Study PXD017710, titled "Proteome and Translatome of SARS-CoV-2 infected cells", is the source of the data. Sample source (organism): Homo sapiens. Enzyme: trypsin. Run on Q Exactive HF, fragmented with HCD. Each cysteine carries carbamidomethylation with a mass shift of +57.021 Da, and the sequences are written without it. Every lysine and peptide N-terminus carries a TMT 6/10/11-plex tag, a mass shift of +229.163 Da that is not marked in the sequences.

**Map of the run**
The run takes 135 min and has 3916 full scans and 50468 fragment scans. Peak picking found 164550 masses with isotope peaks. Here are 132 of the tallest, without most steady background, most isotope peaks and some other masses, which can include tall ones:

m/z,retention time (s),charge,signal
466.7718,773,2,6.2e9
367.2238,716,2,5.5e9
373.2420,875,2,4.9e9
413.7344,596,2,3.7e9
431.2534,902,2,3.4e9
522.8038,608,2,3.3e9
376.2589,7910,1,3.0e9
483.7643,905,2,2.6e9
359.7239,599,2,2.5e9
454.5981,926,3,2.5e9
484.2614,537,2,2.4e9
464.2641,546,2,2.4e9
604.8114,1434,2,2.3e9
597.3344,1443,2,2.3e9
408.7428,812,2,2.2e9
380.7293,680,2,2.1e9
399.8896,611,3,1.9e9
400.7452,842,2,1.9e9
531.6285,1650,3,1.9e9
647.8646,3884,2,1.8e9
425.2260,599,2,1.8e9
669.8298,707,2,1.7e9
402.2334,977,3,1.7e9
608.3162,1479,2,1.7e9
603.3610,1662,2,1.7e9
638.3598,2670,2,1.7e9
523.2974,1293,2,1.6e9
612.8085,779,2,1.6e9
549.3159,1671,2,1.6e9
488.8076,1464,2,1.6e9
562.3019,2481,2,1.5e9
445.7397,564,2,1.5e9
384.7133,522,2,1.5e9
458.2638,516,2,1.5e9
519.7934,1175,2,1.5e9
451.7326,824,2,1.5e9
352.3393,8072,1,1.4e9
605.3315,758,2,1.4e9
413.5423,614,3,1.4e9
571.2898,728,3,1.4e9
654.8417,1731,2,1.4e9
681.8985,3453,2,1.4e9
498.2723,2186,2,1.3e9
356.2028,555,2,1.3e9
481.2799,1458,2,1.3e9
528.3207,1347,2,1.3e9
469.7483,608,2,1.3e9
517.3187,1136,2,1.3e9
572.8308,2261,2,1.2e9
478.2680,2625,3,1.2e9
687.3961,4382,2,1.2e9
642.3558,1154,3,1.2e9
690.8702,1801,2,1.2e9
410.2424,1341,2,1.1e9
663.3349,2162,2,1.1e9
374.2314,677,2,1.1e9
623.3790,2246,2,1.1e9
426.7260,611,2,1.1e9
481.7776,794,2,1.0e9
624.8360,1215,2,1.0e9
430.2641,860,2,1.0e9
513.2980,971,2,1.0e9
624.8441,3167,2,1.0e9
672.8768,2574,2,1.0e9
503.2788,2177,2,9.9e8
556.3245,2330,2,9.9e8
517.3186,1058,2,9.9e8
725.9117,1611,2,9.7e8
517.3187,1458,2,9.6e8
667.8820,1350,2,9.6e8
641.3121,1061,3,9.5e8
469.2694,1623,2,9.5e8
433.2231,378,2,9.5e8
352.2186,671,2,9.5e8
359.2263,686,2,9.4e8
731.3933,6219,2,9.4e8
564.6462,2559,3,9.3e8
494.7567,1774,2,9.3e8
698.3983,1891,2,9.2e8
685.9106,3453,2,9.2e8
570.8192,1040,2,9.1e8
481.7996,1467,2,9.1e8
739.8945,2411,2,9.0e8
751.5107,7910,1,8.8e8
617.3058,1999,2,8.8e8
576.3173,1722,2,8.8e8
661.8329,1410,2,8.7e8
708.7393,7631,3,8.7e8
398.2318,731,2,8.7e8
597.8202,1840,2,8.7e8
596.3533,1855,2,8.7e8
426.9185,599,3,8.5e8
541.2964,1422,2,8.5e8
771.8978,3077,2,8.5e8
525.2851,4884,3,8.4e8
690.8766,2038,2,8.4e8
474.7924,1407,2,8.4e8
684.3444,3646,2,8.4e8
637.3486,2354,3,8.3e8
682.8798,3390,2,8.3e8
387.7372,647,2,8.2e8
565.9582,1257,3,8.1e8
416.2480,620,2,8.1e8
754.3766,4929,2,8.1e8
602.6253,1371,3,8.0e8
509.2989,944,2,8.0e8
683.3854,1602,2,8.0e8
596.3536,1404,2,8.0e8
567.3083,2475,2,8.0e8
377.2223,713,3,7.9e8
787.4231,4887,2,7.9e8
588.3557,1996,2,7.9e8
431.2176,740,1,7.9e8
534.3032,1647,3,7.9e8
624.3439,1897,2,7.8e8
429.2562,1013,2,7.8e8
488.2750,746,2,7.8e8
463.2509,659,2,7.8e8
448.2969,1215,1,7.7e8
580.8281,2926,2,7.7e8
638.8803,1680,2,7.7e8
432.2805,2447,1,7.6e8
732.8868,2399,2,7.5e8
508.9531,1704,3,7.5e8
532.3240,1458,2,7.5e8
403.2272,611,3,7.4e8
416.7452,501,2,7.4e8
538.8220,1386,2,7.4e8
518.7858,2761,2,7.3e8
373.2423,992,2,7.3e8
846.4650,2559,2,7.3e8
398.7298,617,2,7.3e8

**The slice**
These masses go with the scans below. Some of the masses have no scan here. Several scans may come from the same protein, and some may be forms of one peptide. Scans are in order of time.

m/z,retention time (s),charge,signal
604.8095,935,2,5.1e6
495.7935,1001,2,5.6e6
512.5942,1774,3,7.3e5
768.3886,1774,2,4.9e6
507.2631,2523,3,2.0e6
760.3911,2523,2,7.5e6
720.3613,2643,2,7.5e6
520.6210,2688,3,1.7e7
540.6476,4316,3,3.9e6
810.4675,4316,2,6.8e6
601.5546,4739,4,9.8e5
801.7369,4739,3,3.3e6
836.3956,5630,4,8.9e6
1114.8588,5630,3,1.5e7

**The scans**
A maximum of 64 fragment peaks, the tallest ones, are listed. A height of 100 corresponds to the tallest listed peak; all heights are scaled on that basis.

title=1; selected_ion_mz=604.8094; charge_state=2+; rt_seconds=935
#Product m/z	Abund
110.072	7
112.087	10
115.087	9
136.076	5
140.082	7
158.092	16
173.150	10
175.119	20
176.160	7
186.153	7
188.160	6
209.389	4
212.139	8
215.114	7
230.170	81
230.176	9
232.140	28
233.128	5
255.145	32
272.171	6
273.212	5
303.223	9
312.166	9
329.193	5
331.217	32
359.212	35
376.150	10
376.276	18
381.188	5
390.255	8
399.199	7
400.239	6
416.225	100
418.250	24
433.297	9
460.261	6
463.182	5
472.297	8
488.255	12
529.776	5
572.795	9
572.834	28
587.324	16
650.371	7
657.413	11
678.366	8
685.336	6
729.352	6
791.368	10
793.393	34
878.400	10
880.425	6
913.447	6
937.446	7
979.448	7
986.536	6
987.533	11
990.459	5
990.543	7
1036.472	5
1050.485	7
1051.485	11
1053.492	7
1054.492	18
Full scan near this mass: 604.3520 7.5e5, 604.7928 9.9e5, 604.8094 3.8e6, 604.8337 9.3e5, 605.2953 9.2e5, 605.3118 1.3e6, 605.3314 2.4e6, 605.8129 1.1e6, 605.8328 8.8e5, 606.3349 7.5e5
Shortlist:
#1 TSPYDSGPR - 99%
Ions assigned: 112.087 is Imm-R-NH3, 136.076 is Imm-Y, 158.092 is y1-NH3, 175.119 is y1, 230.170 is whole tag, 255.145 is y2-NH3, 272.171 is y2, 303.223 is a1, 312.166 is y3-NH3, 329.193 is y3, 331.217 is b1, 376.150 is int(PYD), 390.255 is a2, 399.199 is y4-NH3, 400.239 is b2-H2O, 416.225 is y4, 418.250 is b2, 463.182 is int(SPYD), 650.371 is a4, 678.366 is b4, 791.368 is y7, 793.393 is b5, 878.400 is y8, 880.425 is b6, 937.446 is b7

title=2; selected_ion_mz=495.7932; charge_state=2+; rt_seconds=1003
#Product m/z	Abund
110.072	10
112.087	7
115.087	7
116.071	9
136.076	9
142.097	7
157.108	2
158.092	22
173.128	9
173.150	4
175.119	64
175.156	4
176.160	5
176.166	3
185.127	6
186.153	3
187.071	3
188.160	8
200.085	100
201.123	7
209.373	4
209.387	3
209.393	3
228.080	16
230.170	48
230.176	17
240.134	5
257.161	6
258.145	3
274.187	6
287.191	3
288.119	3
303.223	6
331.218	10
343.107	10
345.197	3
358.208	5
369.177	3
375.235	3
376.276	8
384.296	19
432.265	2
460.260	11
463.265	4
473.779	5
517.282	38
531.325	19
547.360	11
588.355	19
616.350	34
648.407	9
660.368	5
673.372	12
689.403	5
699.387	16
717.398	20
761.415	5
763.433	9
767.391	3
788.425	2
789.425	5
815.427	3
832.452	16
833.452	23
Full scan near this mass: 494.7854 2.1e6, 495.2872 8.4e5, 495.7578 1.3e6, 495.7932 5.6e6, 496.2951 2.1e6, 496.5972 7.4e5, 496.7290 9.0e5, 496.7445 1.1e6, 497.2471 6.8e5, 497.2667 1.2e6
Shortlist:
#1 TEGVTVR - 99%
Ions assigned: 112.087 is Imm-R-NH3, 157.108 is y1-H2O, 158.092 is y1-NH3, 175.119 is y1, 230.170 is whole tag, 240.134 is int(GVT-H2O), 257.161 is y2-NH3, 258.145 is int(GVT), 274.187 is y2, 303.223 is a1, 331.218 is b1, 358.208 is y3-NH3, 375.235 is y3, 432.265 is a2, 460.260 is b2, 517.282 is b3, 531.325 is y5, 588.355 is a4, 616.350 is b4, 660.368 is y6, 689.403 is a5, 699.387 is b5-H2O, 717.398 is b5

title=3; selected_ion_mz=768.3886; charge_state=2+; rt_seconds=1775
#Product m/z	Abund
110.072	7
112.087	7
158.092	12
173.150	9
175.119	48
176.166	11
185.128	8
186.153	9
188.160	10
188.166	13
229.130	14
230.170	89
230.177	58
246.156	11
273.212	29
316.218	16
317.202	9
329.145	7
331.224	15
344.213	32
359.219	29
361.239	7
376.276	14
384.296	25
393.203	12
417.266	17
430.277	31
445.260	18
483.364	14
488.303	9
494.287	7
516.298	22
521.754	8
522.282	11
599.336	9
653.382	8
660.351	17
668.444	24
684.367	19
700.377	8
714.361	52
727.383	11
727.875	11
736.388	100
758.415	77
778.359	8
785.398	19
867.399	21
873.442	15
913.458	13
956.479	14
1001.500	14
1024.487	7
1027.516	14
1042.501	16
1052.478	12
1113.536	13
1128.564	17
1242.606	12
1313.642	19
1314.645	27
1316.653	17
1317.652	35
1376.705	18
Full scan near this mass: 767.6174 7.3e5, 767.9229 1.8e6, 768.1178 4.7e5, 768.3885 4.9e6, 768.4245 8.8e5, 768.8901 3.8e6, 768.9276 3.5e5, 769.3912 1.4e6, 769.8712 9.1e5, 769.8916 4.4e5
Shortlist:
#1 NTAM[+15.9949]DAQEALAR - 99%
Ions assigned: 112.087 is Imm-R-NH3, 158.092 is y1-NH3, 175.119 is y1, 229.130 is y2-NH3, 230.170 is whole tag, 246.156 is y2, 316.218 is a1, 329.145 is int(AQE), 344.213 is b1, 417.266 is a2, 430.277 is y4, 445.260 is b2, 488.303 is a3, 516.298 is b3, 599.336 is b4-CH4SO, 714.361 is b5-CH4SO, 736.388 is p-CH4SO²⁺, 758.415 is y7, 778.359 is b5, 785.398 is b6-CH4SO, 873.442 is y8, 913.458 is b7-CH4SO, 956.479 is y9-CH4SO, 1027.516 is y10-CH4SO, 1042.501 is b8-CH4SO, 1113.536 is b9-CH4SO, 1128.564 is y11-CH4SO

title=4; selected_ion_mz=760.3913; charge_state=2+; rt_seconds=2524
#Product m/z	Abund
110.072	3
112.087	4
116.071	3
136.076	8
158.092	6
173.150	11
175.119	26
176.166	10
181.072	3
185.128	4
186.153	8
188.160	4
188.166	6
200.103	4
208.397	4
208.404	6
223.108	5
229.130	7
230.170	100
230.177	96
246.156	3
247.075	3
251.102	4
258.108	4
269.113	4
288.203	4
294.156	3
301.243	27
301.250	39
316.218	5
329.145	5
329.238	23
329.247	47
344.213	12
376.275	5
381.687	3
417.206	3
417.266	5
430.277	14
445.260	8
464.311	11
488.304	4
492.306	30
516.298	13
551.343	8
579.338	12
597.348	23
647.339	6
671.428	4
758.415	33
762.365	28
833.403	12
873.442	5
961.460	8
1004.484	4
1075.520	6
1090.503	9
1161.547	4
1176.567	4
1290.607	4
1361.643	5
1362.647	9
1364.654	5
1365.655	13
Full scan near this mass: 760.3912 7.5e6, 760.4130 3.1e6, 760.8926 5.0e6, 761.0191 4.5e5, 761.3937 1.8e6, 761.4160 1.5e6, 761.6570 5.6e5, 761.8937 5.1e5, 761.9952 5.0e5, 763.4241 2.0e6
Compared with scan 3, the neutral mass is about 15.99 Da lighter. Recurring here: that scan's b1, b2, b3, y1, y2, y4, y7 and y8. Moved by the same mass: scan 3's b5 to 762.365.
Shortlist:
#1 NTAMDAQEALAR - 99%
Ions assigned: 112.087 is Imm-R-NH3, 158.092 is y1-NH3, 175.119 is y1, 229.130 is y2-NH3, 230.170 is whole tag, 246.156 is y2, 316.218 is a1, 329.145 is int(AQE), 344.213 is b1, 417.266 is a2, 430.277 is y4, 445.260 is b2, 488.304 is a3, 516.298 is b3, 647.339 is b4, 758.415 is y7, 762.365 is b5, 833.403 is b6, 873.442 is y8, 961.460 is b7, 1004.484 is y9, 1075.520 is y10, 1090.503 is b8, 1161.547 is b9, 1176.567 is y11

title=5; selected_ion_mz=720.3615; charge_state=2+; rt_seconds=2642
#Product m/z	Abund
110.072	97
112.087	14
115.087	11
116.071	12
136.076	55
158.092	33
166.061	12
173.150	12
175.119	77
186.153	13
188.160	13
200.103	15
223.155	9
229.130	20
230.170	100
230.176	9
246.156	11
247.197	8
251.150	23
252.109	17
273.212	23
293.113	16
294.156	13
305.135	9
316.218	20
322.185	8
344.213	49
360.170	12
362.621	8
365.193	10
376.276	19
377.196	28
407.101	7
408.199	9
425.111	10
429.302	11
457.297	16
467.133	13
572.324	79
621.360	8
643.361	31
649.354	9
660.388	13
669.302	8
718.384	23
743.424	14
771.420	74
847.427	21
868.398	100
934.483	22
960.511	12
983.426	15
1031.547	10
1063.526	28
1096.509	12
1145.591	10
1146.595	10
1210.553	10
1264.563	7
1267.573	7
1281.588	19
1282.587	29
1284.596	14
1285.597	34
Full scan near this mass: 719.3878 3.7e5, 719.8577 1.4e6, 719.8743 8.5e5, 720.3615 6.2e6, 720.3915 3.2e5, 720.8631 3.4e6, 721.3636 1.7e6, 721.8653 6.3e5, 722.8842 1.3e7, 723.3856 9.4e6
Shortlist:
#1 NLDAQYEMAR - 99%
Ions assigned: 112.087 is Imm-R-NH3, 136.076 is Imm-Y, 158.092 is y1-NH3, 175.119 is y1, 200.103 is int(AQ), 229.130 is y2-NH3, 230.170 is whole tag, 246.156 is y2, 293.113 is int(YE), 316.218 is a1, 344.213 is b1, 360.170 is y3-NH3, 377.196 is y3, 429.302 is a2, 457.297 is b2, 572.324 is b3, 643.361 is b4, 669.302 is y5, 743.424 is a5, 771.420 is b5, 868.398 is y7, 934.483 is b6, 983.426 is y8, 1063.526 is b7, 1096.509 is y9

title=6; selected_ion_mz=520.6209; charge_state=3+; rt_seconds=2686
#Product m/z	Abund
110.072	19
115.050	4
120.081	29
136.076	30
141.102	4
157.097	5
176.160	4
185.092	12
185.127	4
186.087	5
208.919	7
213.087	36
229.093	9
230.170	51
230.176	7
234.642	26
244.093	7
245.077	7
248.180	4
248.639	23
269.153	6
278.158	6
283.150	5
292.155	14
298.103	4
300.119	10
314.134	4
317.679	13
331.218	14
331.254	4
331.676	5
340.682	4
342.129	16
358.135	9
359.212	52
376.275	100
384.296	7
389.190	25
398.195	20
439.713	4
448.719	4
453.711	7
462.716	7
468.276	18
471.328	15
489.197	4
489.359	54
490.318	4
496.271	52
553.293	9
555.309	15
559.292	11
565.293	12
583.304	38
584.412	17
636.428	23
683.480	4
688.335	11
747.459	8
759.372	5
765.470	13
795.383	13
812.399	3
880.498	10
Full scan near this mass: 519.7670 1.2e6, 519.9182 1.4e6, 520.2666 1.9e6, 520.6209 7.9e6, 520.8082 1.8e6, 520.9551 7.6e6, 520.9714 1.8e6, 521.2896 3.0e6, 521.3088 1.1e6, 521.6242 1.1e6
Shortlist:
#1 EHSPDEFIK - 99%
Ions assigned: 110.072 is Imm-H, 120.081 is Imm-F, 157.097 is int(SP-CO), 185.092 is int(SP), 213.087 is int(PD), 230.170 is whole tag, 245.077 is int(DE), 248.639 is b2²⁺, 283.150 is b3-H2O²⁺, 292.155 is b3²⁺, 300.119 is int(SPD), 331.218 is a1, 331.676 is b4-H2O²⁺, 340.682 is b4²⁺, 342.129 is int(PDE), 359.212 is b1, 376.275 is y1, 389.190 is b5-H2O²⁺, 398.195 is b5²⁺, 453.711 is b6-H2O²⁺, 462.716 is b6²⁺, 468.276 is a2, 489.197 is int(PDEF), 489.359 is y2, 496.271 is b2, 555.309 is a3, 565.293 is b3-H2O, 583.304 is b3, 636.428 is y3, 747.459 is y4-H2O, 765.470 is y4, 795.383 is b5, 880.498 is y5

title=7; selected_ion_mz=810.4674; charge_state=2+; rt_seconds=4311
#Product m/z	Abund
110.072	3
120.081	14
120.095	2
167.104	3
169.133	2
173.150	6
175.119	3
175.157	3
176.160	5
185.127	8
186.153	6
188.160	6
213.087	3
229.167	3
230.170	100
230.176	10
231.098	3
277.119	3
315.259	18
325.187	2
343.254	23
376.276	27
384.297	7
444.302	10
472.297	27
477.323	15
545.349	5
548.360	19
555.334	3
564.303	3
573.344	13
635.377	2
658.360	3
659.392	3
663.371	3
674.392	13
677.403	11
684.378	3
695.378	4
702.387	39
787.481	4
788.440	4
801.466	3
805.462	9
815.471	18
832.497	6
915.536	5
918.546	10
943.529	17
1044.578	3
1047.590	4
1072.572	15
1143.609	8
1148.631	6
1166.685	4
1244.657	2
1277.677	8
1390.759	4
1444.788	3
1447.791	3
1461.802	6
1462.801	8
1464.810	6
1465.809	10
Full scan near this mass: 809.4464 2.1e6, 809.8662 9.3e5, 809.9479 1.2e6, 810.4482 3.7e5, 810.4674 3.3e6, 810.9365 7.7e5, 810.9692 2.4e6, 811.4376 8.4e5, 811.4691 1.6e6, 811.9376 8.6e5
Shortlist:
#1 LETELQEATK - 99%
Ions assigned: 213.087 is int(ET-H2O), 230.170 is whole tag, 231.098 is int(ET), 315.259 is a1, 343.254 is b1, 376.276 is y1, 444.302 is a2, 472.297 is b2, 477.323 is y2, 545.349 is a3, 548.360 is y3, 555.334 is b3-H2O, 573.344 is b3, 659.392 is y4-H2O, 674.392 is a4, 677.403 is y4, 684.378 is b4-H2O, 702.387 is b4, 787.481 is a5, 788.440 is y5-NH3, 801.466 is p-H2O²⁺, 805.462 is y5, 815.471 is b5, 915.536 is a6, 918.546 is y6, 943.529 is b6, 1044.578 is a7, 1047.590 is y7, 1072.572 is b7, 1143.609 is b8, 1148.631 is y8, 1244.657 is b9, 1277.677 is y9

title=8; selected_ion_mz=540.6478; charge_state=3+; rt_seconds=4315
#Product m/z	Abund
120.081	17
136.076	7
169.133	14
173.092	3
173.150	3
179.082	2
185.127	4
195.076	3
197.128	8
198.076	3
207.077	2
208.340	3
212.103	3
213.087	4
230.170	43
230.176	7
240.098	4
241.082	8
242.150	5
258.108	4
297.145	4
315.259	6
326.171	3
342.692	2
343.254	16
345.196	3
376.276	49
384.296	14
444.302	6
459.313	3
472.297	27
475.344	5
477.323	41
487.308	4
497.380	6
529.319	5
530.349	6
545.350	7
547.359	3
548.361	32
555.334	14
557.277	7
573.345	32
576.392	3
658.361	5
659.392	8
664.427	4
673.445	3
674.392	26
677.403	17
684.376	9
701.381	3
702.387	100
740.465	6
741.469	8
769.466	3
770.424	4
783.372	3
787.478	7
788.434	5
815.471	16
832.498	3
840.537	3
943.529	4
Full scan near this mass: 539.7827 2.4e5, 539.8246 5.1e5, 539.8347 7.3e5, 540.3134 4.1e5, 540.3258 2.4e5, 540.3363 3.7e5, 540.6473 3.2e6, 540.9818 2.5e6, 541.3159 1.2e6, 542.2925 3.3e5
The same neutral mass as scan 7, at another charge and at about the same time. Shared peaks include scan 7's b3, b4, b5, b6, y1, y2, y3 and y4.
Shortlist:
#1 LETELQEATK - 99%
Ions assigned: 173.092 is int(AT), 230.170 is whole tag, 240.098 is int(QE-H2O), 242.150 is int(LQ), 258.108 is int(QE), 315.259 is a1, 343.254 is b1, 376.276 is y1, 444.302 is a2, 459.313 is y2-H2O, 472.297 is b2, 477.323 is y2, 530.349 is y3-H2O, 545.350 is a3, 548.361 is y3, 555.334 is b3-H2O, 573.345 is b3, 659.392 is y4-H2O, 674.392 is a4, 677.403 is y4, 684.376 is b4-H2O, 702.387 is b4, 787.478 is a5, 788.434 is y5-NH3, 815.471 is b5, 943.529 is b6

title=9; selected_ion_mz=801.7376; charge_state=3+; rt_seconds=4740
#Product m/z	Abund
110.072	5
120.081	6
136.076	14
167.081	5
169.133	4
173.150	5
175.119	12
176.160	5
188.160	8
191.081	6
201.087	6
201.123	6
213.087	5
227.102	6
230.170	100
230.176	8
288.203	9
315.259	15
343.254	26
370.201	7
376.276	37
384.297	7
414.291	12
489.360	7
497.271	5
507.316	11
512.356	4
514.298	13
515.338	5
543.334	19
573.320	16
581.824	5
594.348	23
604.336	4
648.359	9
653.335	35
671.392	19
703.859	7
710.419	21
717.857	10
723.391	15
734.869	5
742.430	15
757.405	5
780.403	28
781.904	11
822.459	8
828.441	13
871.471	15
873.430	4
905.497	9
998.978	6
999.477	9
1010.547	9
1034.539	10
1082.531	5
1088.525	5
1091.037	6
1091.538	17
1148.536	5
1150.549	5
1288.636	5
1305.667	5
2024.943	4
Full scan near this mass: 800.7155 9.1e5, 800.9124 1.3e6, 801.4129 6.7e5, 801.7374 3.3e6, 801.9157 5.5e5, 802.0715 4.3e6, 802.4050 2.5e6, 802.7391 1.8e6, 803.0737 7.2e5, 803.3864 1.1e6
Shortlist:
#1 LAEQAERYDEM[+15.9949]VESMK - 99%
Ions assigned: 136.076 is Imm-Y, 201.087 is int(AE), 230.170 is whole tag, 315.259 is a1, 343.254 is b1, 376.276 is y1, 414.291 is b2, 507.316 is y2, 515.338 is a3, 543.334 is b3, 594.348 is y3, 653.335 is b9²⁺, 671.392 is b4, 717.857 is b10²⁺, 723.391 is y4, 742.430 is b5, 780.403 is p-CH4SO³⁺, 822.459 is y5, 871.471 is b6, 905.497 is y6-CH4SO, 1010.547 is b7-NH3, 1034.539 is y7-CH4SO, 1288.636 is b9-NH3, 1305.667 is b9

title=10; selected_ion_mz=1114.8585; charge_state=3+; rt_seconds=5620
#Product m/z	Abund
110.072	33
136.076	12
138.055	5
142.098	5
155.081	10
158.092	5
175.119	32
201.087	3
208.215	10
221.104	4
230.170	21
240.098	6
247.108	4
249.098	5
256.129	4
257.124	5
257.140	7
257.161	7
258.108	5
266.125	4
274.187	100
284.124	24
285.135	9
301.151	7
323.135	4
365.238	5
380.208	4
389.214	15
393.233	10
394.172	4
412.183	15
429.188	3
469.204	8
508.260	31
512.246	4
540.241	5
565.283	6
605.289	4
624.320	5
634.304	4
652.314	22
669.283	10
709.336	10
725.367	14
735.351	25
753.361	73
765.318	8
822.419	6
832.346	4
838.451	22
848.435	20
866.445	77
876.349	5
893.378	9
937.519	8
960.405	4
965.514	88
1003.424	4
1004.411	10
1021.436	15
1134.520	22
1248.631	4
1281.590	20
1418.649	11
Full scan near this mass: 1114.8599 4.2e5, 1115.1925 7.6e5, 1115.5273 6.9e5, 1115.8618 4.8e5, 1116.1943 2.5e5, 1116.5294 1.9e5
Shortlist:
#1 YDGSTIVPGEQGAEYQHFIQQCTDDVR - 99%
Ions assigned: 110.072 is Imm-H, 136.076 is Imm-Y, 155.081 is int(PG), 158.092 is y1-NH3, 175.119 is y1, 201.087 is int(AE), 230.170 is whole tag, 240.098 is int(EQ-H2O), 257.124 is int(QQ), 257.140 is int(HF-CO), 257.161 is y2-NH3, 258.108 is int(EQ), 266.125 is int(QH), 274.187 is y2, 284.124 is int(PGE), 285.135 is int(HF), 365.238 is a1, 389.214 is y3, 393.233 is b1, 412.183 is int(PGEQ), 429.188 is int(YQH), 469.204 is int(PGEQG), 508.260 is b2, 540.241 is int(PGEQGA), 565.283 is b3, 605.289 is y5, 624.320 is a4, 634.304 is b4-H2O, 652.314 is b4, 725.367 is a5, 735.351 is b5-H2O, 753.361 is b5, 765.318 is y6, 838.451 is a6, 848.435 is b6-H2O, 866.445 is b6, 876.349 is y7-NH3, 893.378 is y7, 937.519 is a7, 965.514 is b7, 1003.424 is y8-H2O, 1004.411 is y8-NH3, 1021.436 is y8, 1134.520 is y9, 1248.631 is b10, 1281.590 is y10, 1418.649 is y11

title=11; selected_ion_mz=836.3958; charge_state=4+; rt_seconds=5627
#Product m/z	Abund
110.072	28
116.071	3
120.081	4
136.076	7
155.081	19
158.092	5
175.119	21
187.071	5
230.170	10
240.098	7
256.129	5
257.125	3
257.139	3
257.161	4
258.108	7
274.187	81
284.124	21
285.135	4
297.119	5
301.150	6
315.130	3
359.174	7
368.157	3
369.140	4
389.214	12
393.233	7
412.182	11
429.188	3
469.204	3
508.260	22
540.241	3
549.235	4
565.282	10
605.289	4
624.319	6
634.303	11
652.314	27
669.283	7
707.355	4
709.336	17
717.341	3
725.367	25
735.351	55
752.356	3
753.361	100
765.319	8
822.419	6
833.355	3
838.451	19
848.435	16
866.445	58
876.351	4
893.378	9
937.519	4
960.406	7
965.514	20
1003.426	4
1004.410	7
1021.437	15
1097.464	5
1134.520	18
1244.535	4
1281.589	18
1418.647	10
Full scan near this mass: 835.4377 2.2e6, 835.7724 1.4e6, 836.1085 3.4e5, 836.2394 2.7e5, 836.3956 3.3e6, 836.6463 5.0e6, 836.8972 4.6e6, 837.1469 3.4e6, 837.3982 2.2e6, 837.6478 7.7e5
The same neutral mass as scan 10, at another charge and at about the same time. Shared peaks include scan 10's y3, y5, y6, y7, y8, y9, y10 and y11.
Shortlist:
#1 YDGSTIVPGEQGAEYQHFIQQCTDDVR - 99%
Ions assigned: 110.072 is Imm-H, 120.081 is Imm-F, 136.076 is Imm-Y, 155.081 is int(PG), 158.092 is y1-NH3, 175.119 is y1, 187.071 is int(GE), 230.170 is whole tag, 240.098 is int(EQ-H2O), 257.125 is int(QQ), 257.139 is int(HF-CO), 257.161 is y2-NH3, 258.108 is int(EQ), 274.187 is y2, 284.124 is int(PGE), 285.135 is int(HF), 297.119 is int(GEQ-H2O), 315.130 is int(GEQ), 389.214 is y3, 393.233 is b1, 412.182 is int(PGEQ), 429.188 is int(YQH), 469.204 is int(PGEQG), 508.260 is b2, 540.241 is int(PGEQGA), 565.282 is b3, 605.289 is y5, 624.319 is a4, 634.303 is b4-H2O, 652.314 is b4, 725.367 is a5, 735.351 is b5-H2O, 753.361 is b5, 765.319 is y6, 838.451 is a6, 848.435 is b6-H2O, 866.445 is b6, 876.351 is y7-NH3, 893.378 is y7, 937.519 is a7, 965.514 is b7, 1003.426 is y8-H2O, 1004.410 is y8-NH3, 1021.437 is y8, 1134.520 is y9, 1281.589 is y10, 1418.647 is y11

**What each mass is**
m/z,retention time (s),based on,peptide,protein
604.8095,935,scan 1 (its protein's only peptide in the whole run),TSPYDSGPR,FAM20B (rests on one peptide)
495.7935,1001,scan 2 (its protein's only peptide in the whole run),TEGVTVR,GATM (rests on one peptide)
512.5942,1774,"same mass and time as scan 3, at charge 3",NTAM[+15.9949]DAQEALAR,RSRC2
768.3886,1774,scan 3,NTAM[+15.9949]DAQEALAR,RSRC2
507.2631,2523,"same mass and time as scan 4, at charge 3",NTAMDAQEALAR,RSRC2
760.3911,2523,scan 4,NTAMDAQEALAR,RSRC2
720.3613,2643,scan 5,NLDAQYEMAR,RSRC2
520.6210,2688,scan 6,EHSPDEFIK,NMI
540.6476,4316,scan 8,LETELQEATK,NMI
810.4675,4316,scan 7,LETELQEATK,NMI
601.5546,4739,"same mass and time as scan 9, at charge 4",LAEQAERYDEM[+15.9949]VESMK,YWHAE
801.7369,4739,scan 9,LAEQAERYDEM[+15.9949]VESMK,YWHAE
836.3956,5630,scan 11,YDGSTIVPGEQGAEYQHFIQQCTDDVR,COTL1
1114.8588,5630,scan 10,YDGSTIVPGEQGAEYQHFIQQCTDDVR,COTL1

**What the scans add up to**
- Scans 3, 4 and 5: 2 peptides of Arginine/serine-rich coiled-coil protein 2 (RSRC2, Q7L4I2). These scans cover residues 230-241 and 402-411 of its 434 residues.
- Scans 6, 7 and 8: 2 peptides of N-myc-interactor (NMI, Q13287). These scans cover residues 14-22 and 47-56 of its 307 residues.